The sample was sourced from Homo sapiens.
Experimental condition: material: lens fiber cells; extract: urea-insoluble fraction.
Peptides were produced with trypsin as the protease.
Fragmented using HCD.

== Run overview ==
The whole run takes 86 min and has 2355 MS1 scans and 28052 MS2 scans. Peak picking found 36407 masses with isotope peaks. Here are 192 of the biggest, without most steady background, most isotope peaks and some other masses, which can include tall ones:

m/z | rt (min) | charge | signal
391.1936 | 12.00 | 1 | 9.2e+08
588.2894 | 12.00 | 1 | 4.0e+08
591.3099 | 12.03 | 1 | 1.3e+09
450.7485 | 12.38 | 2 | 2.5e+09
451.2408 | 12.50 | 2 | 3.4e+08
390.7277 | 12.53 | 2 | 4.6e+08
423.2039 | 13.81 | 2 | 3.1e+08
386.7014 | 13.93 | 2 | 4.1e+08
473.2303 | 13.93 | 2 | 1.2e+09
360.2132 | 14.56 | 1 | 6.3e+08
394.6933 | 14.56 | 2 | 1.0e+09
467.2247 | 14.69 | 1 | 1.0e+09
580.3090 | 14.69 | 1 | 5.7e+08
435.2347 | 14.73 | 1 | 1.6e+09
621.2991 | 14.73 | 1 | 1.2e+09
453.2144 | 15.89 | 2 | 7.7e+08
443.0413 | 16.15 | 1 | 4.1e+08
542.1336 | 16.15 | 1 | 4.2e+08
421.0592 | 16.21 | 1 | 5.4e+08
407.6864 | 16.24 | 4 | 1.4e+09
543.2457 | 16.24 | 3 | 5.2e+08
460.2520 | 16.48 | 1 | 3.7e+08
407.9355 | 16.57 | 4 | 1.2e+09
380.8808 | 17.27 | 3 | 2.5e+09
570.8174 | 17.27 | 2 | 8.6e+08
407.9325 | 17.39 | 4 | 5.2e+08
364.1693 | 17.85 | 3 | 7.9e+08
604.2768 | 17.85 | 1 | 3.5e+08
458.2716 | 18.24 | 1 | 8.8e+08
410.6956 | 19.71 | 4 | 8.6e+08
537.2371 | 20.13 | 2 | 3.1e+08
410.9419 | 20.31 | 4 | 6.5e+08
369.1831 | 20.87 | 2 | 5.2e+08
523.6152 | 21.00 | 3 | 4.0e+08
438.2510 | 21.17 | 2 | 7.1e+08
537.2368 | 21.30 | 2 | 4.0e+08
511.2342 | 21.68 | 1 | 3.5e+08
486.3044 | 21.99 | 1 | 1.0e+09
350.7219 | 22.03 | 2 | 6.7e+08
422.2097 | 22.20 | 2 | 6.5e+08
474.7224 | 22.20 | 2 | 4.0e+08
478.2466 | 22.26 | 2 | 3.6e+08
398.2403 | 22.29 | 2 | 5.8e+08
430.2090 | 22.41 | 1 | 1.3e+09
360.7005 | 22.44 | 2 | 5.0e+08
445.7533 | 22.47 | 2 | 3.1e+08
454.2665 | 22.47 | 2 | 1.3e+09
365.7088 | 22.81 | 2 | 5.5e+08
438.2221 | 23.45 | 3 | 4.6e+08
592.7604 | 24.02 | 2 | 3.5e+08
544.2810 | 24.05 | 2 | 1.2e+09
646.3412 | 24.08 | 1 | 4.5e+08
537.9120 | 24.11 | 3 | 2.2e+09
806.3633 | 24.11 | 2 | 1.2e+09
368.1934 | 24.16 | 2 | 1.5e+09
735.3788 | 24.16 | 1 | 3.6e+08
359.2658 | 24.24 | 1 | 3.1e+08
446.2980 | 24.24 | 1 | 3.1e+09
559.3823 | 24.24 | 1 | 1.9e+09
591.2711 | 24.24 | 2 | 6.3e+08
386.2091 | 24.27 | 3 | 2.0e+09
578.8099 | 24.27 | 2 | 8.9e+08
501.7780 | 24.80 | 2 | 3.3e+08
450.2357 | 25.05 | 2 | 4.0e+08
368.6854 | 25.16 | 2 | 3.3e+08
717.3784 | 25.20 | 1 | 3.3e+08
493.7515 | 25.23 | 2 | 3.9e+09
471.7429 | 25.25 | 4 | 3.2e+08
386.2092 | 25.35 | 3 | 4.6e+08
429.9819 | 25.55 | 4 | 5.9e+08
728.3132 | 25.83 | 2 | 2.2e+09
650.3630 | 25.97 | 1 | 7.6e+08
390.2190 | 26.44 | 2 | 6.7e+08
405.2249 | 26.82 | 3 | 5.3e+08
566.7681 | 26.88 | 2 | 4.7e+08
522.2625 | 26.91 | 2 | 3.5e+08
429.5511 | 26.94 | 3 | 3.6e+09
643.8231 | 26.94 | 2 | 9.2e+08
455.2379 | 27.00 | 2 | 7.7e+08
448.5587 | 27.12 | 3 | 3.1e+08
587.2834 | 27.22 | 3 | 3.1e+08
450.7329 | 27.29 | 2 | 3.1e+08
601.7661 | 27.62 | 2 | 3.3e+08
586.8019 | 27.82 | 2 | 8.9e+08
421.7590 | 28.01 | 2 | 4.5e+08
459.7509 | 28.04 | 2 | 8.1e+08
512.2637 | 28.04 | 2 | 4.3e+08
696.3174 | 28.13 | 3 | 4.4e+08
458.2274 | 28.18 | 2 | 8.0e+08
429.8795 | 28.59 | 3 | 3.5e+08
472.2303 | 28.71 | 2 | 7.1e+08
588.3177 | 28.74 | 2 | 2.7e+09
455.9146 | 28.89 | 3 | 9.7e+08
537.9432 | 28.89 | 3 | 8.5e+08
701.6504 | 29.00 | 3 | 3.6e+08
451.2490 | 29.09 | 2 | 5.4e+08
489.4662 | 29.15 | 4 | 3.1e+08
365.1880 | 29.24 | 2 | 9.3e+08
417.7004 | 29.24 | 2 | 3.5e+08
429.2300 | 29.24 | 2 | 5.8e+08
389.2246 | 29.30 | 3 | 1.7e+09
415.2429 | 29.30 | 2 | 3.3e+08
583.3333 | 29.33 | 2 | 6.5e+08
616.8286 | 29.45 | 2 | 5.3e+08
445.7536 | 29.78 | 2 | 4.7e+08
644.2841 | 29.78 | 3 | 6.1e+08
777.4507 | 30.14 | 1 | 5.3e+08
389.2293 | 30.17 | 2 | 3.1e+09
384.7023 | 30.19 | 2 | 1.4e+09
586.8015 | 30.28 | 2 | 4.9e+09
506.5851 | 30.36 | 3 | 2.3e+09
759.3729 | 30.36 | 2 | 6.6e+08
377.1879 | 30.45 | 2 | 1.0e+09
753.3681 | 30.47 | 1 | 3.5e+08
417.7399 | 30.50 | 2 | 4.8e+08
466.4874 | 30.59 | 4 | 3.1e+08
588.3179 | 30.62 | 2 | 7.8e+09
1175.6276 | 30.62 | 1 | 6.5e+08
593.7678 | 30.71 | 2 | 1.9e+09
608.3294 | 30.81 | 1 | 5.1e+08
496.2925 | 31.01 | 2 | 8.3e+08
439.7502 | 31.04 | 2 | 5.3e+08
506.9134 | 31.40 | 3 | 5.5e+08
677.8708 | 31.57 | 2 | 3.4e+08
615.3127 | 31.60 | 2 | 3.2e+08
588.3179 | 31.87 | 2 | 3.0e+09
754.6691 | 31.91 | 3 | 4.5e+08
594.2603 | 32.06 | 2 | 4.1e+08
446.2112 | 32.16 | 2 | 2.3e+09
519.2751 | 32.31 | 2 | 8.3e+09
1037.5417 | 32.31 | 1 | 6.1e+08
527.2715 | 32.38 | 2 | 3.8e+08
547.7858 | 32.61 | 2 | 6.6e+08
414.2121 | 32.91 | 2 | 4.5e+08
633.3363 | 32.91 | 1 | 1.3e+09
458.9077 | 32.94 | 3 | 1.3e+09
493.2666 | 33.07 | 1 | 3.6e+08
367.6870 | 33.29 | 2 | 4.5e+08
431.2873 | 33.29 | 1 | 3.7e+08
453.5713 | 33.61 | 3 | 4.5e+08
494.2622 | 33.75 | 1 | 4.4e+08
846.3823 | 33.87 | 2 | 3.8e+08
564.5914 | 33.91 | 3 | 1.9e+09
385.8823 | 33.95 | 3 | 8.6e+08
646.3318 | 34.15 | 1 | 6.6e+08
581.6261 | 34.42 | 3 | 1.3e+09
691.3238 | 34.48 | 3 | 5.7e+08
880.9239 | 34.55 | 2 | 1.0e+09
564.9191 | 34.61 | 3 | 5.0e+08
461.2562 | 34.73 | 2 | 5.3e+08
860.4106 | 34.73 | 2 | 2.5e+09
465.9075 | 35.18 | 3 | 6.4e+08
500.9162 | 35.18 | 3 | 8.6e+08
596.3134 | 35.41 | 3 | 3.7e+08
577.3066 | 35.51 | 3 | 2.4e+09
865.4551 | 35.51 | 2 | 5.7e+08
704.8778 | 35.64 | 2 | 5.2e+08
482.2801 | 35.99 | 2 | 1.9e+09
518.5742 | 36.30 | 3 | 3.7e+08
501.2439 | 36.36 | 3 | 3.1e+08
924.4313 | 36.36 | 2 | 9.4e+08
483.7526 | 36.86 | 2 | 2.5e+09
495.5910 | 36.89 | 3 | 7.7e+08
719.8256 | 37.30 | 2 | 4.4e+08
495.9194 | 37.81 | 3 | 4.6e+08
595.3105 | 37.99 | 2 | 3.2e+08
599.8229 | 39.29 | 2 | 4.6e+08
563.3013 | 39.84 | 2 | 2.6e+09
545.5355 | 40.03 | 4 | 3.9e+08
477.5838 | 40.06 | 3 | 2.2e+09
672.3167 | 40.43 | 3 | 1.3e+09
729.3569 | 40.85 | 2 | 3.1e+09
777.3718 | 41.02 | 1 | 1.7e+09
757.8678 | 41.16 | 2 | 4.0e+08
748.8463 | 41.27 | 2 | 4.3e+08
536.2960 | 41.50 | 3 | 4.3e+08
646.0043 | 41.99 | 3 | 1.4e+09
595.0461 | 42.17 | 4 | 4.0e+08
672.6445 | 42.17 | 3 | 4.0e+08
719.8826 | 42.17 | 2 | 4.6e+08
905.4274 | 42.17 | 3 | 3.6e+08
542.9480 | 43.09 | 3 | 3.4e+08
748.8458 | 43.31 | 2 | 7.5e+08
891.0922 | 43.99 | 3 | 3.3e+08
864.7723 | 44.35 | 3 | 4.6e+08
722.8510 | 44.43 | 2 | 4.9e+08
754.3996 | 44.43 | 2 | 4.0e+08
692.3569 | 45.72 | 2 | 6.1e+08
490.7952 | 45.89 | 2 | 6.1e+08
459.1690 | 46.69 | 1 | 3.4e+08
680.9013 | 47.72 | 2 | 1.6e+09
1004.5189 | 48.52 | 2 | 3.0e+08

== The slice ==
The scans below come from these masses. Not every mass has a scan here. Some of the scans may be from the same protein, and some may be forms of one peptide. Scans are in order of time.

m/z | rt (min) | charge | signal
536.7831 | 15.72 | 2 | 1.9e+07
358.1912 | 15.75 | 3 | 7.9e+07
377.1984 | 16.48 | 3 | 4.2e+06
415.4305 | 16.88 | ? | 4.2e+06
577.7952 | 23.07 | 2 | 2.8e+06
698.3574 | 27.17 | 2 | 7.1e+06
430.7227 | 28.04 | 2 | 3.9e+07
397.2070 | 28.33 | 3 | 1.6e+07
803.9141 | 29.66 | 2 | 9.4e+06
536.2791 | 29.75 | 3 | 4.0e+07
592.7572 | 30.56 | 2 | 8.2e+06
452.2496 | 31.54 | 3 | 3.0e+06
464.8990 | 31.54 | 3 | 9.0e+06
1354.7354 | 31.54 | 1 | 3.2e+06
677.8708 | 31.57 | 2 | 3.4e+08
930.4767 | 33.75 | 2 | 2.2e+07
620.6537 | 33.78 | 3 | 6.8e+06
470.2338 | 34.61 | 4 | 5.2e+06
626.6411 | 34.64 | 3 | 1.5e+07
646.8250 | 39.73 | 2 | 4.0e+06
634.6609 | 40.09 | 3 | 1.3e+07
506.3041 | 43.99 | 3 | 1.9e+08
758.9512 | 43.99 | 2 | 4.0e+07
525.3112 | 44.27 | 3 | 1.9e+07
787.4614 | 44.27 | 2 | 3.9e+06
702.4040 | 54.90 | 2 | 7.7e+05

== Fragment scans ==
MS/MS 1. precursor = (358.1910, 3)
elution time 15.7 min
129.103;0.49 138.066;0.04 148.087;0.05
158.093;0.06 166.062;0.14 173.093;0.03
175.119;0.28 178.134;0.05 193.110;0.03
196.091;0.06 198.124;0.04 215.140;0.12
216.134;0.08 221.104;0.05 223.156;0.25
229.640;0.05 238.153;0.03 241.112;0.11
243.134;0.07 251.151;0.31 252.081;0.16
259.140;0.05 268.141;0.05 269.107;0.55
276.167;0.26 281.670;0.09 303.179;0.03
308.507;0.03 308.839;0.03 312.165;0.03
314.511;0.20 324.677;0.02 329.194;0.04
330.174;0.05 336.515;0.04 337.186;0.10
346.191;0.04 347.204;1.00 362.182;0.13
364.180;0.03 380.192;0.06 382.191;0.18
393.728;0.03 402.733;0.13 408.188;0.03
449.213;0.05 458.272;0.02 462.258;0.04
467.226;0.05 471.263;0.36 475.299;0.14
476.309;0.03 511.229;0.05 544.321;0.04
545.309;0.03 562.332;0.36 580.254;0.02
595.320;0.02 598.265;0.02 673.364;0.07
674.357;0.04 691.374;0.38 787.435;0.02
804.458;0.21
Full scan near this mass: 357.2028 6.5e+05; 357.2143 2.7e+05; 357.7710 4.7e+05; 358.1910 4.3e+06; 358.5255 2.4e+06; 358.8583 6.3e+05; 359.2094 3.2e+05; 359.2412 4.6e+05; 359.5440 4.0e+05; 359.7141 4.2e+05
Fragment ions: 175.119 = y1 +R | 276.167 = y2 +T | 347.204 = y3 +A | 475.299 = y4 +K | 238.153 = y4++ | 562.332 = y5 +S | 281.670 = y5++ | 691.374 = y6 +E | 346.191 = y6++ | 804.458 = y7 +L | 402.733 = y7++ | 471.263 = y8++ +H | 314.511 = y8+++ | 269.107 = b2 +MH | 382.191 = b3 +L | 511.229 = b4 +E | 598.265 = b5 +S | 158.093 = y1-NH3 | 259.140 = y2-NH3 | 329.194 = y3-H2O | 330.174 = y3-NH3 | 458.272 = y4-NH3 | 229.640 = y4-NH3++ | 544.321 = y5-H2O | 545.309 = y5-NH3 | 673.364 = y6-H2O | 337.186 = y6-H2O++ | 787.435 = y7-NH3 | 393.728 = y7-H2O++ | 462.258 = y8-H2O++ | 364.180 = b3-H2O | 580.254 = b5-H2O | 241.112 = a2 | 173.093 = internal-AT | 198.124 = internal-SK-H2O | 215.140 = internal-LE-CO | 216.134 = internal-SK | 223.156 = internal-HL-CO | 243.134 = internal-LE | 251.151 = internal-HL | 362.182 = internal-HLE-H2O | 380.192 = internal-HLE | 467.226 = internal-HLES
Candidates, best first: {"MHLESKATR": 0.99}
Source protein: Phakinin (BFSP2, Q13515)

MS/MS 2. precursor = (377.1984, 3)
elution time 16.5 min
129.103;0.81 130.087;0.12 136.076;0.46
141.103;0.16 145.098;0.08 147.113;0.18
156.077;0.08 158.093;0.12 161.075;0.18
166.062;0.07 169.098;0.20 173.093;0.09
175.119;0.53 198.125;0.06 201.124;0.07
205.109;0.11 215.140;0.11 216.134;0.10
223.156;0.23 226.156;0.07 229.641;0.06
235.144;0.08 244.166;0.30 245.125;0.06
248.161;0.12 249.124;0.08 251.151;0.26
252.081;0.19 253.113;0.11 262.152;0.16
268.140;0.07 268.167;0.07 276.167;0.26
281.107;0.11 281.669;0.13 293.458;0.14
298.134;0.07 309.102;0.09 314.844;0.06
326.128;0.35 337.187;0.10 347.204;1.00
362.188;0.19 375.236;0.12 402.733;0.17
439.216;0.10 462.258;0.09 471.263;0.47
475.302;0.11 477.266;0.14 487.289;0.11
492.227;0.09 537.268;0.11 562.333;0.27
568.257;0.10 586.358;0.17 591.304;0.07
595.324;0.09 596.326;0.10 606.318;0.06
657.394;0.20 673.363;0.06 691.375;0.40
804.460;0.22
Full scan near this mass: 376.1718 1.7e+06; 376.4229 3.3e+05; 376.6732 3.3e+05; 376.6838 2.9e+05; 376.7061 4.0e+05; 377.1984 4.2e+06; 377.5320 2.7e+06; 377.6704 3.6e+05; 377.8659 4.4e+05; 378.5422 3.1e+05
Against scan 1, the neutral mass is about 57.02 Da heavier. Recurring here: that scan's y3, y4, y5, y5++, y6, y7, y7++ and y8++. Shifted by that mass: that scan's b2 to 326.128, b3 to 439.216, b4 to 568.257.
Fragment ions: 175.119 = y1 +R | 276.167 = y2 +T | 347.204 = y3 +A | 475.302 = y4 +K | 562.333 = y5 +S | 281.669 = y5++ | 691.375 = y6 +E | 804.460 = y7 +L | 402.733 = y7++ | 471.263 = y8++ +H | 326.128 = b2 +[+57.0215]-MH | 439.216 = b3 +L | 568.257 = b4 +E | 158.093 = y1-NH3 | 229.641 = y4-NH3++ | 673.363 = y6-H2O | 337.187 = y6-H2O++ | 462.258 = y8-H2O++ | 161.075 = a1 | 298.134 = a2 | 145.098 = internal-AT-CO | 173.093 = internal-AT | 198.125 = internal-SK-H2O | 216.134 = internal-SK | 223.156 = internal-HL-CO | 251.151 = internal-HL
Candidates, best first: {"[+57.0215]-MHLESKATR": 0.85}
Source protein: Phakinin (BFSP2, Q13515)

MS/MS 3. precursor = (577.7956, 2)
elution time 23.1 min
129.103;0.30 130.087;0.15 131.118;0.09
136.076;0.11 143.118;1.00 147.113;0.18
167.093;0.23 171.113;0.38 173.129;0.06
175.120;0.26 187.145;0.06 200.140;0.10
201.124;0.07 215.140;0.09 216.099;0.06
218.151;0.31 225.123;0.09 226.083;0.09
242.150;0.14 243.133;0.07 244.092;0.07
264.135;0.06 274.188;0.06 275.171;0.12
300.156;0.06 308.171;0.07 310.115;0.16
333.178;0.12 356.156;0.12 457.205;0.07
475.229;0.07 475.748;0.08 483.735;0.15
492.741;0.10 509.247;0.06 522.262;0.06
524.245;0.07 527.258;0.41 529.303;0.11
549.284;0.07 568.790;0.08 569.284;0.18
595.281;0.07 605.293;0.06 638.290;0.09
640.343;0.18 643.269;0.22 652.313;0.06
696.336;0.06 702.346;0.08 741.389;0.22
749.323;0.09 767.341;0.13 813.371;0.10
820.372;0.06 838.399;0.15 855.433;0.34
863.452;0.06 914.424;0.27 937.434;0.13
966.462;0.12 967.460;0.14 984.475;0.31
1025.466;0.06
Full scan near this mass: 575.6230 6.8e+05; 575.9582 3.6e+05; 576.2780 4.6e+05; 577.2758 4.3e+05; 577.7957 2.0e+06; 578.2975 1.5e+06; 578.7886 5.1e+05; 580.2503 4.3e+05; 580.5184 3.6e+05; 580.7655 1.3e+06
Fragment ions: 147.113 = y1 +K | 218.151 = y2 +A | 333.178 = y3 +D | 527.258 = y4 +H[+57.0215] | 640.343 = y5 +L | 741.389 = y6 +T | 855.433 = y7 +N | 984.475 = y8 +E | 492.741 = y8++ | 549.284 = y9++ +L | 171.113 = b2 +GL | 300.156 = b3 +E | 937.434 = b8 | 129.103 = y1-H2O | 130.087 = y1-NH3 | 200.140 = y2-H2O | 201.124 = y2-NH3 | 509.247 = y4-H2O | 838.399 = y7-NH3 | 966.462 = y8-H2O | 483.735 = y8-H2O++ | 143.118 = a2 | 568.790 = p-H2O++ | 569.284 = p-NH3++ | 187.145 = internal-TL-CO | 215.140 = internal-TL | 216.099 = internal-NT | 225.123 = internal-LE-H2O | 226.083 = internal-EN-H2O | 243.133 = internal-LE | 244.092 = internal-EN | 308.171 = internal-LH[+57.0215] | 310.115 = internal-H[+57.0215]D | 524.245 = internal-TLH[+57.0215]D | 967.460 = y8-H2O isotope
Candidates, best first: {"GLENTLH[+57.0215]DAK": 0.75}
Source protein: Phakinin (BFSP2, Q13515), if the peptide is right

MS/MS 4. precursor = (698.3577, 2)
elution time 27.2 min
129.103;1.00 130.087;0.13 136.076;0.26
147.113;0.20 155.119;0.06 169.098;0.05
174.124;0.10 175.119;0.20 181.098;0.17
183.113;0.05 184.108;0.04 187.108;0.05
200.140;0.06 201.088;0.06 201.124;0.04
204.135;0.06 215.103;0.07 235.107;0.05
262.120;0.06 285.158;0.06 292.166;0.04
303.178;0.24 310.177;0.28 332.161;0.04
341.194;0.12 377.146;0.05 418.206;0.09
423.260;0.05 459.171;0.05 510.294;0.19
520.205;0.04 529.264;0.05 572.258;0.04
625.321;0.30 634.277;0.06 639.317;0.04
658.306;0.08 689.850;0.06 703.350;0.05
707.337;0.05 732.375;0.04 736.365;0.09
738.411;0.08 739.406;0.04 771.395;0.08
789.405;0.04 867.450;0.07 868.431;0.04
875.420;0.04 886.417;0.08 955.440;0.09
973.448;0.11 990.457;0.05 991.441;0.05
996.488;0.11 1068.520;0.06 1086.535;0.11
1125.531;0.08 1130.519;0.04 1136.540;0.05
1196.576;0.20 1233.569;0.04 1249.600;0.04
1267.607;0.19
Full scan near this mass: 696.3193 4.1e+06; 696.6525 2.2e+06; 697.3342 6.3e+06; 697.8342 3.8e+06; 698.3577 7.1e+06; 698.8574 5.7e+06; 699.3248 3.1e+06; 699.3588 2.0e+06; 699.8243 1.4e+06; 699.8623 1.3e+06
Fragment ions: 147.113 = y1 +K | 310.177 = y2 +Y | 423.260 = y3 +L | 510.294 = y4 +S | 625.321 = y5 +N[+0.9840] | 738.411 = y6 +I | 867.450 = y7 +E | 996.488 = y8 +E | 1125.531 = y9 +E | 1196.576 = y10 +A | 1267.607 = y11 +A | 200.140 = b2 +KA | 529.264 = b5 +AEE | 658.306 = b6 +E | 771.395 = b7 +I | 886.417 = b8 +N[+0.9840] | 973.448 = b9 +S | 1086.535 = b10 +L | 1249.600 = b11 +Y | 129.103 = y1-H2O | 130.087 = y1-NH3 | 292.166 = y2-H2O | 183.113 = b2-NH3 | 955.440 = b9-H2O | 1068.520 = b10-H2O | 689.850 = p-NH3++ | 201.088 = internal-AE | 201.124 = internal-SL | 459.171 = internal-AEEE | 136.076 = Imm-Y
Candidates, best first: {"KAAEEEIN[+0.9840]SLYK": 0.99}
Source protein: Phakinin (BFSP2, Q13515)

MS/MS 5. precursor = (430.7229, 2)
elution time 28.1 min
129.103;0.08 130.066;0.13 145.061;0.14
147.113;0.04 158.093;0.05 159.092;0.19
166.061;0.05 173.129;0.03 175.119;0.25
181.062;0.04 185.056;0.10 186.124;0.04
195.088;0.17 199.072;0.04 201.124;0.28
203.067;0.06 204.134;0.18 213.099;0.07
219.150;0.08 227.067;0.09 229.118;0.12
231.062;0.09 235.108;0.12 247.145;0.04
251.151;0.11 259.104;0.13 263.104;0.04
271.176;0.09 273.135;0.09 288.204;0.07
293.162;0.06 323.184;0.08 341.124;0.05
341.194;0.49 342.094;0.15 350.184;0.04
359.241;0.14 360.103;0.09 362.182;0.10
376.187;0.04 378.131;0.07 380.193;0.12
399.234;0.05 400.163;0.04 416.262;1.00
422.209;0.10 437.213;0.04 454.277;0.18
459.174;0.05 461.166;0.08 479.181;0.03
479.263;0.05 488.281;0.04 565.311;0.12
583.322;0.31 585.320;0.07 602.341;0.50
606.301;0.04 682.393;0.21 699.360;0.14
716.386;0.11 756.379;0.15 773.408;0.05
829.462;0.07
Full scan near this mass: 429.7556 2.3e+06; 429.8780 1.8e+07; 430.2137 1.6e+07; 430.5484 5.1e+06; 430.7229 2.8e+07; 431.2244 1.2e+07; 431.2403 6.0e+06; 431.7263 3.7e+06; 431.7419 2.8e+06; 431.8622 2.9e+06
Fragment ions: 175.119 = y1 +R | 288.204 = y2 +L | 359.241 = y3 +A | 416.262 = y4 +G | 602.341 = y5 +W | 716.386 = y6 +N | 773.408 = y7 +G | 145.061 = b2 +SG | 259.104 = b3 +N | 158.093 = y1-NH3 | 271.176 = y2-NH3 | 399.234 = y4-NH3 | 585.320 = y5-NH3 | 293.162 = y5-NH3++ | 699.360 = y6-NH3 | 350.184 = y6-NH3++ | 756.379 = y7-NH3 | 422.209 = p-NH3++ | 159.092 = Imm-W
Candidates, best first: {"SGNWGALR": 0.99}
Source protein: Phakinin (BFSP2, Q13515)
Another precursor seems to contribute: VQDDFVEIHGK, 3+, precursor 429.55. Ions: 147.113 = y1 | 204.134 = y2 | 341.194 = y3 | 454.277 = y4 | 583.322 = y5 | 682.393 = y6 | 829.462 = y7

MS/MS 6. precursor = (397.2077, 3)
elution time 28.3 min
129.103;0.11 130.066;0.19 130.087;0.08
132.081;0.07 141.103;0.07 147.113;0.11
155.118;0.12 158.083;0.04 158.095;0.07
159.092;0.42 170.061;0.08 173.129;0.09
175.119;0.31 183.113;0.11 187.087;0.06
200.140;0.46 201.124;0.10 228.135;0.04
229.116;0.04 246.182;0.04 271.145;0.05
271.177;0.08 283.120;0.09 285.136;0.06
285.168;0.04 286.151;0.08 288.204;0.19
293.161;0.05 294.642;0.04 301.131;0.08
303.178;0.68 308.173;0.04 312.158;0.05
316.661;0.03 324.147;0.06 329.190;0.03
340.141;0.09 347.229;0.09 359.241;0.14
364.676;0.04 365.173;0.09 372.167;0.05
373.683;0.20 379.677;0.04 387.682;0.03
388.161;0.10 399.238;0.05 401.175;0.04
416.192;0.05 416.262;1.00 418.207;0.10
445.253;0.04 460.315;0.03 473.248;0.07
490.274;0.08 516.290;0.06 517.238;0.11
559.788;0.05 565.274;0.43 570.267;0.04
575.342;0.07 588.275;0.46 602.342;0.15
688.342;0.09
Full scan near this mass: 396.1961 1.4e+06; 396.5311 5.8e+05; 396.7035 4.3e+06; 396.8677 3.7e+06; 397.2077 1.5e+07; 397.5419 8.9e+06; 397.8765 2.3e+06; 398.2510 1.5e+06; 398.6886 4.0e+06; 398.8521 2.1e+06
Compared with scan 5, the neutral mass is about 329.17 Da heavier. The peaks in common include scan 5's y1, y2, y3, y4 and y5. Moved by the same mass: that scan's b3 to 588.275 (b6 here).
Fragment ions: 175.119 = y1 +R | 288.204 = y2 +L | 359.241 = y3 +A | 416.262 = y4 +G | 602.342 = y5 +W | 559.788 = y10++ | 329.190 = b3 +ATR | 473.248 = b5 +SG | 588.275 = b6 +N[+0.9840] | 294.642 = b6++ | 387.682 = b7++ +W | 416.192 = b8++ +G | 158.095 = y1-NH3 | 271.177 = y2-NH3 | 399.238 = y4-NH3 | 293.161 = y5-NH3++ | 570.267 = b6-H2O | 445.253 = a5 | 159.092 = Imm-W
Candidates, best first: {"ATRSGN[+0.9840]WGALR": 0.99}
Source protein: Phakinin (BFSP2, Q13515)

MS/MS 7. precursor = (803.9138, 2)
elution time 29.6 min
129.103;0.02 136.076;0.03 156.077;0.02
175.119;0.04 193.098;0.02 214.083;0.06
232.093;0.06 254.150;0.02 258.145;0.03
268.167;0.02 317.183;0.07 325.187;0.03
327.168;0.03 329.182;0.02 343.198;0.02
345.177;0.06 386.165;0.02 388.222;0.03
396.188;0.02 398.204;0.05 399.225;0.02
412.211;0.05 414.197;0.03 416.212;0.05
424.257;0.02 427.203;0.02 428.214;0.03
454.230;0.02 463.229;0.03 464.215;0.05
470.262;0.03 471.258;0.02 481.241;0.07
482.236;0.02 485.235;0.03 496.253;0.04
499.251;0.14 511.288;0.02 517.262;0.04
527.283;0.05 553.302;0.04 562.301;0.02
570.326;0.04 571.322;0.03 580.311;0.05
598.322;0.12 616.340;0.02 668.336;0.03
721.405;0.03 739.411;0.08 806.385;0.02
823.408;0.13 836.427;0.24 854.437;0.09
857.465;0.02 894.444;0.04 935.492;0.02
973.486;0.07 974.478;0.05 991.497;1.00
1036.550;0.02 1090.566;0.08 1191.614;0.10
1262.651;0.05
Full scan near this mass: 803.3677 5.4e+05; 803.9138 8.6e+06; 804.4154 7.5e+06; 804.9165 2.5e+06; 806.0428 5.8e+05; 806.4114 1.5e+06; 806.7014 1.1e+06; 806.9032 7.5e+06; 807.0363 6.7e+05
Fragment ions: 156.077 = y1 +H | 427.203 = y3 +RD | 823.408 = y7 | 894.444 = y8 +A | 991.497 = y9 +P | 496.253 = y9++ | 1090.566 = y10 +V | 1191.614 = y11 +T | 1262.651 = y12 +A | 232.093 = b3 +SSG | 345.177 = b4 +L | 416.212 = b5 +A | 517.262 = b6 +T | 806.385 = y7-NH3 | 973.486 = y9-H2O | 974.478 = y9-NH3 | 214.083 = b3-H2O | 327.168 = b4-H2O | 398.204 = b5-H2O | 499.251 = b6-H2O | 598.322 = b7-H2O | 317.183 = a4 | 388.222 = a5 | 258.145 = internal-SGL | 268.167 = internal-VPA | 329.182 = internal-SGLA | 343.198 = internal-GLAT | 668.336 = internal-PGLERD
Candidates, best first: {"SSGLATVPAPGLERDH": 0.99}
Source protein: Phakinin (BFSP2, Q13515)

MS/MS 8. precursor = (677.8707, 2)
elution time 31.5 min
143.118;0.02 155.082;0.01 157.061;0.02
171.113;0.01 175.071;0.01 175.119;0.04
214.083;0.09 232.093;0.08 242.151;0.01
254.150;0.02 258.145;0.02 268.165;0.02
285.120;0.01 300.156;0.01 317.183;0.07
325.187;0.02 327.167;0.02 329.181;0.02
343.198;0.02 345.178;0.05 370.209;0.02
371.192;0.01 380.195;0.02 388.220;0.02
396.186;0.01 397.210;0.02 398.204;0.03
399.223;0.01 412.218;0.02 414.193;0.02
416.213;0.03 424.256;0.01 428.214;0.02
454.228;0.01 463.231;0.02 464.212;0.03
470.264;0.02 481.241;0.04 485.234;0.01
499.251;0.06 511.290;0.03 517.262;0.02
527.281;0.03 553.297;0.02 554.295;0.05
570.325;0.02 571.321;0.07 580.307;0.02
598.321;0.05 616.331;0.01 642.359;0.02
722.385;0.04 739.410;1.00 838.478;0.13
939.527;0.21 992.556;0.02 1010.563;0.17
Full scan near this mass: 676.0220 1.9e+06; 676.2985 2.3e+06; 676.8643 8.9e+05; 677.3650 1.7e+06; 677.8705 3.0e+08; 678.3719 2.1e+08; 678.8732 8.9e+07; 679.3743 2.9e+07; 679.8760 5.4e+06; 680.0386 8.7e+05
Against scan 7, this peptide measures about 252.09 Da lighter. Recurring here: that scan's b3, b4, b5 and b6. Moved by the same mass, divided by the ion's charge: scan 7's y3 to 175.119 (y1 here), y7 to 571.321 (y5 here), y8 to 642.359 (y6 here), y9 to 739.410 (y7 here), y9++ to 370.209 (y7++ here).
Fragment ions: 175.119 = y1 +R | 571.321 = y5 | 642.359 = y6 +A | 739.410 = y7 +P | 370.209 = y7++ | 838.478 = y8 +V | 939.527 = y9 +T | 470.264 = y9++ | 1010.563 = y10 +A | 175.071 = b2 +SS | 232.093 = b3 +G | 345.178 = b4 +L | 416.213 = b5 +A | 517.262 = b6 +T | 616.331 = b7 +V | 554.295 = y5-NH3 | 722.385 = y7-NH3 | 992.556 = y10-H2O | 157.061 = b2-H2O | 214.083 = b3-H2O | 327.167 = b4-H2O | 398.204 = b5-H2O | 499.251 = b6-H2O | 598.321 = b7-H2O | 317.183 = a4 | 388.220 = a5 | 143.118 = internal-GL-CO | 155.082 = internal-PG | 171.113 = internal-GL | 242.151 = internal-GLA | 258.145 = internal-SGL | 268.165 = internal-VPA | 300.156 = internal-GLE | 329.181 = internal-SGLA | 343.198 = internal-GLAT | 397.210 = internal-PGLE
Candidates, best first: {"SSGLATVPAPGLER": 0.99}
Source protein: Phakinin (BFSP2, Q13515)

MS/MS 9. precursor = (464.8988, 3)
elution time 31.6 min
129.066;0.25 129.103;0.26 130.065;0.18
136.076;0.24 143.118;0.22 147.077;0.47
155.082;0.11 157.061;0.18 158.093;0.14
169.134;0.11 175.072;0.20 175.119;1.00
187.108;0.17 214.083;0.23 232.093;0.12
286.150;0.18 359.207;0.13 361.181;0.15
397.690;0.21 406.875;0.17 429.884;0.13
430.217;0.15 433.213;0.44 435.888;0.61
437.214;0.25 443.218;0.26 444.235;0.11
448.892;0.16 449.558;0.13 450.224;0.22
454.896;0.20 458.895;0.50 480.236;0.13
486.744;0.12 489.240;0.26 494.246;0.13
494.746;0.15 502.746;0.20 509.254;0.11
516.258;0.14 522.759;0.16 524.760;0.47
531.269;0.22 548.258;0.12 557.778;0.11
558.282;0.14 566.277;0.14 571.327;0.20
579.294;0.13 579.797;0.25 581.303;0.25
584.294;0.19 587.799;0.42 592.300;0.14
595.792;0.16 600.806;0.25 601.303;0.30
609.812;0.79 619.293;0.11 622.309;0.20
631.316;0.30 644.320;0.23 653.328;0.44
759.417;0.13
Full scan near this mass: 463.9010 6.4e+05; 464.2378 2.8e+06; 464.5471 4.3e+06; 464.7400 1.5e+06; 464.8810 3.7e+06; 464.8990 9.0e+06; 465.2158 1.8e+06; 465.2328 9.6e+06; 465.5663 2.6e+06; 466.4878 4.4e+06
Fragment ions: no ion series assigned
Candidates, best first: no confident match

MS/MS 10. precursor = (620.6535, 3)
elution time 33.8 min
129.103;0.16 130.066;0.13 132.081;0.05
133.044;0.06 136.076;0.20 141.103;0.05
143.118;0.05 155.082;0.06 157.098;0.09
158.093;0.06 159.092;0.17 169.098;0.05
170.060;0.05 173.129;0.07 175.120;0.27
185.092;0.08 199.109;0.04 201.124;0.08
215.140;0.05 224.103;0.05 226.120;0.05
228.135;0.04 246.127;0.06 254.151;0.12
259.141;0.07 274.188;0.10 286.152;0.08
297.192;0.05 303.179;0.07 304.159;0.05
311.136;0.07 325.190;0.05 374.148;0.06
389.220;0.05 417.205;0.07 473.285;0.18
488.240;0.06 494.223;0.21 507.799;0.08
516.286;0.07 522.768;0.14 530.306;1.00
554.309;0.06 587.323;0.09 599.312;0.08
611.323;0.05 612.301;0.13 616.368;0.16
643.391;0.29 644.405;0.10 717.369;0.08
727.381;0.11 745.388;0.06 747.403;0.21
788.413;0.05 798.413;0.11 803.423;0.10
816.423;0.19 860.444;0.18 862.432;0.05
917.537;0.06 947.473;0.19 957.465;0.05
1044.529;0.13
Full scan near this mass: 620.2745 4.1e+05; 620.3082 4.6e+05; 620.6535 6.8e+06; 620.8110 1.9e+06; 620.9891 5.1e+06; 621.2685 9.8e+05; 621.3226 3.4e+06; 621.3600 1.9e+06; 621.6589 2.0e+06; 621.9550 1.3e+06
Fragment ions: 175.120 = y1 +R | 303.179 = y3 +GA | 473.285 = y5 +GL | 530.306 = y6 +G | 643.391 = y7 +I | 803.423 = y8 +C[+57.0215] | 860.444 = y9 +G | 947.473 = y10 +S | 1044.529 = y11 +P | 522.768 = y11++ | 169.098 = b2 +AP | 226.120 = b3 +G | 325.190 = b4 +V | 587.323 = b6 +YV | 745.388 = b8 +GT | 816.423 = b9 +A | 158.093 = y1-NH3 | 286.152 = y3-NH3 | 727.381 = b8-H2O | 798.413 = b9-H2O | 141.103 = a2 | 297.192 = a4 | 129.103 = internal-GV-CO | 155.082 = internal-PG | 157.098 = internal-GV | 185.092 = internal-PS | 228.135 = internal-IGG | 254.151 = internal-PGV | 516.286 = internal-PGVYV | 133.044 = Imm-C(cam) | 136.076 = Imm-Y
Candidates, best first: {"APGVYVGTAPSGC[+57.0215]IGGLGAR": 0.99}
Source protein: Phakinin (BFSP2, Q13515)

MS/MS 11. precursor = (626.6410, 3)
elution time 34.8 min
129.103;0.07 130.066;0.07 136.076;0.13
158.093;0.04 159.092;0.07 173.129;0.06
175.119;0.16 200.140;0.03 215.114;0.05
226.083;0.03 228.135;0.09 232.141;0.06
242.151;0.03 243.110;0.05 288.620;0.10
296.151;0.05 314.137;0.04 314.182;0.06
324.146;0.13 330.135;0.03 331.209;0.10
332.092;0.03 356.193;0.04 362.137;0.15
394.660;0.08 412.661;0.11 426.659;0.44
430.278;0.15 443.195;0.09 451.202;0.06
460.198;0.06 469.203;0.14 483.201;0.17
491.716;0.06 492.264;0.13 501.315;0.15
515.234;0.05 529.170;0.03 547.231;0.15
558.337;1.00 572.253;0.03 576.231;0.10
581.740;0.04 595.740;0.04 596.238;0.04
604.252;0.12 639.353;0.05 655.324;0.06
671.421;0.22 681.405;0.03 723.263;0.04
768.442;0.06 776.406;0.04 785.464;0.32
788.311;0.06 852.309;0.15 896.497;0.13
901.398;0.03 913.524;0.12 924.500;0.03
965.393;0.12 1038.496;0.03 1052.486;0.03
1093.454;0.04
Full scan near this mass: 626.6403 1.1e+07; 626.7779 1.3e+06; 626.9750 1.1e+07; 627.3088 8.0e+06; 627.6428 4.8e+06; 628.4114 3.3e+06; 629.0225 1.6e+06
Fragment ions: 175.119 = y1 +R | 232.141 = y2 +G | 331.209 = y3 +V | 430.278 = y4 +V | 501.315 = y5 +A | 558.337 = y6 +G | 671.421 = y7 +L | 785.464 = y8 +N | 913.524 = y9 +Q | 324.146 = b2 +HW | 576.231 = b4 +HD | 288.620 = b4++ | 723.263 = b5 +M[+15.9949] | 362.137 = b5++ | 852.309 = b6 +E | 426.659 = b6++ | 965.393 = b7 +L | 483.201 = b7++ | 1093.454 = b8 +Q | 547.231 = b8++ | 604.252 = b9++ +N | 158.093 = y1-NH3 | 215.114 = y2-NH3 | 314.182 = y3-NH3 | 768.442 = y8-NH3 | 896.497 = y9-NH3 | 443.195 = b3-H2O | 788.311 = b6-CH4SO | 901.398 = b7-CH4SO | 595.740 = b9-NH3++ | 296.151 = a2 | 200.140 = internal-NL-CO | 228.135 = internal-NL | 242.151 = internal-LQ | 243.110 = internal-QN | 356.193 = internal-LQN | 529.170 = internal-HDM[+15.9949]E | 159.092 = Imm-W | 596.238 = b9-NH3++ isotope
Candidates, best first: {"HWHDM[+15.9949]ELQNLGAVVGR": 0.99}
Source protein: Phakinin (BFSP2, Q13515)

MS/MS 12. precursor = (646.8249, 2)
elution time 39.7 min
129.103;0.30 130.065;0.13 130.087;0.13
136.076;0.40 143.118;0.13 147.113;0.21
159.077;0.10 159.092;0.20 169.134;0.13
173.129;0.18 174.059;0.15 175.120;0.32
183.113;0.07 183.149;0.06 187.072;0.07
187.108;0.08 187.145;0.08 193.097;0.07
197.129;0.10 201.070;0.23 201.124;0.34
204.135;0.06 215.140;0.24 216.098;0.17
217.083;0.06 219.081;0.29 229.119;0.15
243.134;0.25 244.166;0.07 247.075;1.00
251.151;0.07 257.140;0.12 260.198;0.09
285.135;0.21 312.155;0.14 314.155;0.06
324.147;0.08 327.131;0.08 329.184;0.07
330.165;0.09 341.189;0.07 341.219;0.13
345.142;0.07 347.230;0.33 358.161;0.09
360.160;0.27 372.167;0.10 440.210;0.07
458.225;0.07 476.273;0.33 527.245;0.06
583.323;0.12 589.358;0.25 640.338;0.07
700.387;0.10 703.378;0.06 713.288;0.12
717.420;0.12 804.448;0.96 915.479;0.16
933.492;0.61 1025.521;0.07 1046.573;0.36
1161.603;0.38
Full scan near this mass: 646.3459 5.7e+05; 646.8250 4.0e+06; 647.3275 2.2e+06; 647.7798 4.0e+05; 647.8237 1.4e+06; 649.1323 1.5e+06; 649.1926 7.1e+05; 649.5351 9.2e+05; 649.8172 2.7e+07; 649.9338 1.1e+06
Fragment ions: 147.113 = y1 +K | 260.198 = y2 +L | 347.230 = y3 +S | 476.273 = y4 +E | 589.358 = y5 +I | 717.420 = y6 +Q | 804.448 = y7 +S | 933.492 = y8 +E | 1046.573 = y9 +L | 1161.603 = y10 +D | 247.075 = b2 +MD | 360.160 = b3 +L | 129.103 = y1-H2O | 130.087 = y1-NH3 | 700.387 = y6-NH3 | 915.479 = y8-H2O | 219.081 = a2 | 173.129 = internal-SL-CO | 183.113 = internal-SL-H2O | 201.124 = internal-SL | 215.140 = internal-LE-CO | 216.098 = internal-SQ | 217.083 = internal-ES | 229.119 = internal-DL | 243.134 = internal-LE | 312.155 = internal-LES-H2O | 327.131 = internal-ESQ-H2O | 329.184 = internal-SQI | 330.165 = internal-LES | 345.142 = internal-ESQ | 358.161 = internal-DLE | 458.225 = internal-LESQ
Candidates, best first: {"MDLESQIESLK": 0.99}
Source protein: Phakinin (BFSP2, Q13515)

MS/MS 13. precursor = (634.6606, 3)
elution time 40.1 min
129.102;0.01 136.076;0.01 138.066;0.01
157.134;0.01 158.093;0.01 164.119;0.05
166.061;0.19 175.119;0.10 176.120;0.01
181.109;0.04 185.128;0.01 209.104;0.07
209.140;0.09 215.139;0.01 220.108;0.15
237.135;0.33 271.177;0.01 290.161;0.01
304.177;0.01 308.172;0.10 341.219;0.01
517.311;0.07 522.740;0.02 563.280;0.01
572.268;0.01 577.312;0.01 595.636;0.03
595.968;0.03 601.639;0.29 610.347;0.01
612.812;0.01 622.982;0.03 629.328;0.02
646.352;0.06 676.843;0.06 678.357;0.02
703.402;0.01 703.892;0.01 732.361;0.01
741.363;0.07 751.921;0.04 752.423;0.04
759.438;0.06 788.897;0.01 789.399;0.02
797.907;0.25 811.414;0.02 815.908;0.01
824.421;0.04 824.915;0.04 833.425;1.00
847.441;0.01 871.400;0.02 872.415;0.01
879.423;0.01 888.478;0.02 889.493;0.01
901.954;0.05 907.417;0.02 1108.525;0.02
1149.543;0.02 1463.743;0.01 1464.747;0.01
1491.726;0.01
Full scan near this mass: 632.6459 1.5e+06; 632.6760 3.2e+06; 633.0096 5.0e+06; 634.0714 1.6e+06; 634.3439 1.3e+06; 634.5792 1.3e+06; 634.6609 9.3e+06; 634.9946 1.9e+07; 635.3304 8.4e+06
Fragment ions: 175.119 = y1 +R | 517.311 = y4 +TQL | 646.352 = y5 +E | 759.438 = y6 +L | 563.280 = y9++ +SQE[+21.9819] | 612.812 = y10++ +V | 676.843 = y11++ +Q | 741.363 = y12++ +E | 797.907 = y13++ +L | 833.425 = y14++ +A | 901.954 = y15++ +H | 601.639 = y15+++ | 237.135 = b2 +VH | 308.172 = b3 +A | 678.357 = b6 +LEQ | 158.093 = y1-NH3 | 271.177 = y2-NH3 | 629.328 = y5-NH3 | 1108.525 = y9-NH3 | 732.361 = y12-H2O++ | 788.897 = y13-H2O++ | 789.399 = y13-NH3++ | 824.421 = y14-H2O++ | 824.915 = y14-NH3++ | 290.161 = b3-H2O | 209.140 = a2 | 157.134 = internal-AL-CO | 181.109 = internal-HA-CO | 185.128 = internal-AL | 209.104 = internal-HA
Candidates, best first: {"VHALEQVSQELETQLR, carrying a sodium ion in place of a proton (+21.982 Da) at an undetermined site": 0.90}
Source protein: Phakinin (BFSP2, Q13515)

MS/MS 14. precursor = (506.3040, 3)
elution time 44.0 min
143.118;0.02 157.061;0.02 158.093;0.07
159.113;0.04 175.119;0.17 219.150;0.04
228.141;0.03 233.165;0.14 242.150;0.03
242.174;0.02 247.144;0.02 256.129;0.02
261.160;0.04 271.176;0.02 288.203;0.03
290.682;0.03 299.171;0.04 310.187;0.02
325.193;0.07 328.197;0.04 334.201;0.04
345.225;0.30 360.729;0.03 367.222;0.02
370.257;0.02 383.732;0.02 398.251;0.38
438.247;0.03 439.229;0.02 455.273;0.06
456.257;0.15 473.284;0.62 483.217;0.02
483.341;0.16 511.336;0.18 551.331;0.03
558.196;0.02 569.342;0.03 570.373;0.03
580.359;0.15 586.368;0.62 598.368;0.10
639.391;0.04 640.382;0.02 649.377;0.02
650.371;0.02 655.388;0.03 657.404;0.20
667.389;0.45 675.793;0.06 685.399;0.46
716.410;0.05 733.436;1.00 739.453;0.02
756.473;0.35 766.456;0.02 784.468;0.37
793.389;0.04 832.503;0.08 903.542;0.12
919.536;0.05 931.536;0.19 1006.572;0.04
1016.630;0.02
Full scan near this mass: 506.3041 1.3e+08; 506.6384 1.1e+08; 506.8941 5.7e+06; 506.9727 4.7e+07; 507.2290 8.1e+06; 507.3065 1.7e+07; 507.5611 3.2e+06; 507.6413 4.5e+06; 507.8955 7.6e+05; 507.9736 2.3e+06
Fragment ions: 175.119 = y1 +R | 288.203 = y2 +L | 345.225 = y3 +G | 473.284 = y4 +Q | 586.368 = y5 +L | 733.436 = y6 +F | 367.222 = y6++ | 832.503 = y7 +V | 919.536 = y8 +S | 1006.572 = y9 +S | 398.251 = b4 | 511.336 = b5 +I | 598.368 = b6 +S | 685.399 = b7 +S | 784.468 = b8 +V | 931.536 = b9 +F | 158.093 = y1-NH3 | 271.176 = y2-NH3 | 328.197 = y3-NH3 | 455.273 = y4-H2O | 456.257 = y4-NH3 | 569.342 = y5-NH3 | 716.410 = y6-NH3 | 580.359 = b6-H2O | 290.682 = b6-H2O++ | 667.389 = b7-H2O | 334.201 = b7-H2O++ | 766.456 = b8-H2O | 383.732 = b8-H2O++ | 370.257 = a4 | 483.341 = a5 | 570.373 = a6 | 657.404 = a7 | 756.473 = a8 | 903.542 = a9 | 219.150 = internal-VF-CO | 233.165 = internal-FL-CO | 242.150 = internal-LQ | 247.144 = internal-VF | 261.160 = internal-FL | 299.171 = internal-LQG
Candidates, best first: {"RALGISSVFLQGLR": 0.99}
Source protein: Phakinin (BFSP2, Q13515)

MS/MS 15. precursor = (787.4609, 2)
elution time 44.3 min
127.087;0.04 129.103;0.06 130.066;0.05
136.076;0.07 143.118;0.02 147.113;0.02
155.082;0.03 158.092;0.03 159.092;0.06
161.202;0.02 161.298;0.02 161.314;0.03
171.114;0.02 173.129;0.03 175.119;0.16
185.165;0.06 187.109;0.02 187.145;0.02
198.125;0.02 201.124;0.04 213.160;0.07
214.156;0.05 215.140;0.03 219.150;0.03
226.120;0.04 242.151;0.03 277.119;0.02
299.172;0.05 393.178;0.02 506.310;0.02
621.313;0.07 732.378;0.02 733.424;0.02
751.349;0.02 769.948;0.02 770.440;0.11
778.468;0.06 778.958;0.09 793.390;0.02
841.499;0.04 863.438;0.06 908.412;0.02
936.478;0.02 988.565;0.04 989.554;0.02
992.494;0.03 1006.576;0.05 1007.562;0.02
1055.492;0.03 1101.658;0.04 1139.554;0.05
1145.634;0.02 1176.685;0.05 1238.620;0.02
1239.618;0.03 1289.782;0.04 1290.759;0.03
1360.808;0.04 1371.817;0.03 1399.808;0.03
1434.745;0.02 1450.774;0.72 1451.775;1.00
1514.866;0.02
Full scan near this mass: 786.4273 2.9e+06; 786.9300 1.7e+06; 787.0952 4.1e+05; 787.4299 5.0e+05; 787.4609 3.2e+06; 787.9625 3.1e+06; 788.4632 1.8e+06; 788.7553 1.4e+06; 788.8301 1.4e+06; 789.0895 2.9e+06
Relative to scan 14, the neutral mass is about 57.02 Da heavier. The peaks in common include scan 14's y1, y6 and y9. Moved by the same mass: that scan's b8 to 841.499, b9 to 988.565.
Fragment ions: 175.119 = y1 +R | 733.424 = y6 | 1006.576 = y9 +SSV | 1176.685 = y11 +GI | 1289.782 = y12 +L | 1360.808 = y13 +A | 841.499 = b8 | 988.565 = b9 +F | 1101.658 = b10 +L | 1399.808 = b13 +QGL | 158.092 = y1-NH3 | 989.554 = y9-NH3 | 1371.817 = a13 | 778.468 = p-H2O++ | 778.958 = p-NH3++
Candidates, best first: {"[+57.0215]-RALGISSVFLQGLR": 0.85}
Source protein: Phakinin (BFSP2, Q13515)

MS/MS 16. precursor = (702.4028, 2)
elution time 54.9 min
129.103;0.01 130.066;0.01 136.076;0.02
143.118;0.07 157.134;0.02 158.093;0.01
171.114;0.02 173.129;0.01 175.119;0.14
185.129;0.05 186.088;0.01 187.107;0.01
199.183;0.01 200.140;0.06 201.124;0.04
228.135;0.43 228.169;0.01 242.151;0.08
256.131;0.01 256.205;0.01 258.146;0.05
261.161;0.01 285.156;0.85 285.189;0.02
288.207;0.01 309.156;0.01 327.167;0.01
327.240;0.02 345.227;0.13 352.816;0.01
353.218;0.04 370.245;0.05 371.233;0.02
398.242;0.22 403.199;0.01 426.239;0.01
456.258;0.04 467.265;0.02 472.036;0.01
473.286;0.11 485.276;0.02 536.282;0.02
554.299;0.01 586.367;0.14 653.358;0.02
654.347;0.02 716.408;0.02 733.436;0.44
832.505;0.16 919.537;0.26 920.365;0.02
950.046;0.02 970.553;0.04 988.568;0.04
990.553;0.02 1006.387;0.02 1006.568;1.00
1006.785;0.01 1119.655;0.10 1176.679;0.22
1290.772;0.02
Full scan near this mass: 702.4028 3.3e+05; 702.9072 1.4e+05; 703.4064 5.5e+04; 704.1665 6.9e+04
Compared with scan 14, the neutral mass is about 113.10 Da lighter. Recurring here: scan 14's y2, y3, y4, y5, y6, y7, y8 and y9. Moved by the same mass: scan 14's b4 to 285.156 (b3 here), b5 to 398.242 (b4 here), b6 to 485.276 (b5 here).
Fragment ions: 175.119 = y1 +R | 288.207 = y2 +L | 345.227 = y3 +G | 473.286 = y4 +Q | 586.367 = y5 +L | 733.436 = y6 +F | 832.505 = y7 +V | 919.537 = y8 +S | 1006.568 = y9 +S | 1119.655 = y10 +I | 1176.679 = y11 +G | 228.135 = b2 +[+43.0058]-AL | 285.156 = b3 +G | 398.242 = b4 +I | 485.276 = b5 +S | 158.093 = y1-NH3 | 456.258 = y4-NH3 | 716.408 = y6-NH3 | 988.568 = y9-H2O | 467.265 = b5-H2O | 554.299 = b6-H2O | 653.358 = b7-H2O | 200.140 = a2 | 370.245 = a4 | 143.118 = internal-LG-CO | 171.114 = internal-LG | 173.129 = internal-IS-CO | 186.088 = internal-QG | 187.107 = internal-SV | 201.124 = internal-IS | 242.151 = internal-LQ | 258.146 = internal-GIS | 261.161 = internal-FL
Candidates, best first: {"[+43.0058]-ALGISSVFLQGLR": 0.85}
Source protein: Phakinin (BFSP2, Q13515)

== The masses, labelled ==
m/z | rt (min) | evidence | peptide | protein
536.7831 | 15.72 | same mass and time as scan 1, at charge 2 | MHLESKATR | BFSP2
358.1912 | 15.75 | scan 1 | MHLESKATR | BFSP2
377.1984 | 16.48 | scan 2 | [+57.0215]-MHLESKATR | BFSP2
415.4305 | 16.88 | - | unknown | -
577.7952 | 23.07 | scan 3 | GLENTLH[+57.0215]DAK (uncertain) | BFSP2, if the peptide is right
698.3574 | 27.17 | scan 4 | KAAEEEIN[+0.9840]SLYK | BFSP2
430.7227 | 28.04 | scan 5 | SGNWGALR | BFSP2
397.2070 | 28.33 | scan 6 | ATRSGN[+0.9840]WGALR | BFSP2
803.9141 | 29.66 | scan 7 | SSGLATVPAPGLERDH | BFSP2
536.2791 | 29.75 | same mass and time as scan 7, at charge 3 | SSGLATVPAPGLERDH | BFSP2
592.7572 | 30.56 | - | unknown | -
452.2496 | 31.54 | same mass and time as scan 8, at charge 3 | SSGLATVPAPGLER | BFSP2
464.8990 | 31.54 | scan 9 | unknown | -
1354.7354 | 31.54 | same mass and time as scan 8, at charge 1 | SSGLATVPAPGLER | BFSP2
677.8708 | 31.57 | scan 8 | SSGLATVPAPGLER | BFSP2
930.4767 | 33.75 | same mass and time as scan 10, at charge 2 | APGVYVGTAPSGC[+57.0215]IGGLGAR | BFSP2
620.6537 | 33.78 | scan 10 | APGVYVGTAPSGC[+57.0215]IGGLGAR | BFSP2
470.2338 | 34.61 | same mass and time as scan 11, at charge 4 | HWHDM[+15.9949]ELQNLGAVVGR | BFSP2
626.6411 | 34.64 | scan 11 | HWHDM[+15.9949]ELQNLGAVVGR | BFSP2
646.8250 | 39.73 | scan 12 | MDLESQIESLK | BFSP2
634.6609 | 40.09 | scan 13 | VHALEQVSQELETQLR, carrying a sodium ion in place of a proton (+21.982 Da) at an undetermined site | BFSP2
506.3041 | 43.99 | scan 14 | RALGISSVFLQGLR | BFSP2
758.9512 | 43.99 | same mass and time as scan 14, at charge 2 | RALGISSVFLQGLR | BFSP2
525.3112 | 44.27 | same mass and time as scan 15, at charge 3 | [+57.0215]-RALGISSVFLQGLR | BFSP2
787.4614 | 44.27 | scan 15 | [+57.0215]-RALGISSVFLQGLR | BFSP2
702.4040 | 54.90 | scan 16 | [+43.0058]-ALGISSVFLQGLR | BFSP2

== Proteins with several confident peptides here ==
- Scans 1, 2, 4, 5, 6, 7, 8, 10, 11, 12, 13, 14, 15 and 16: 12 peptides of Phakinin (BFSP2, Q13515). These scans cover residues 53-72, 76-105, 122-154, 200-211, 221-231 and 354-369 of its 415 residues. Scan 3 may belong here too.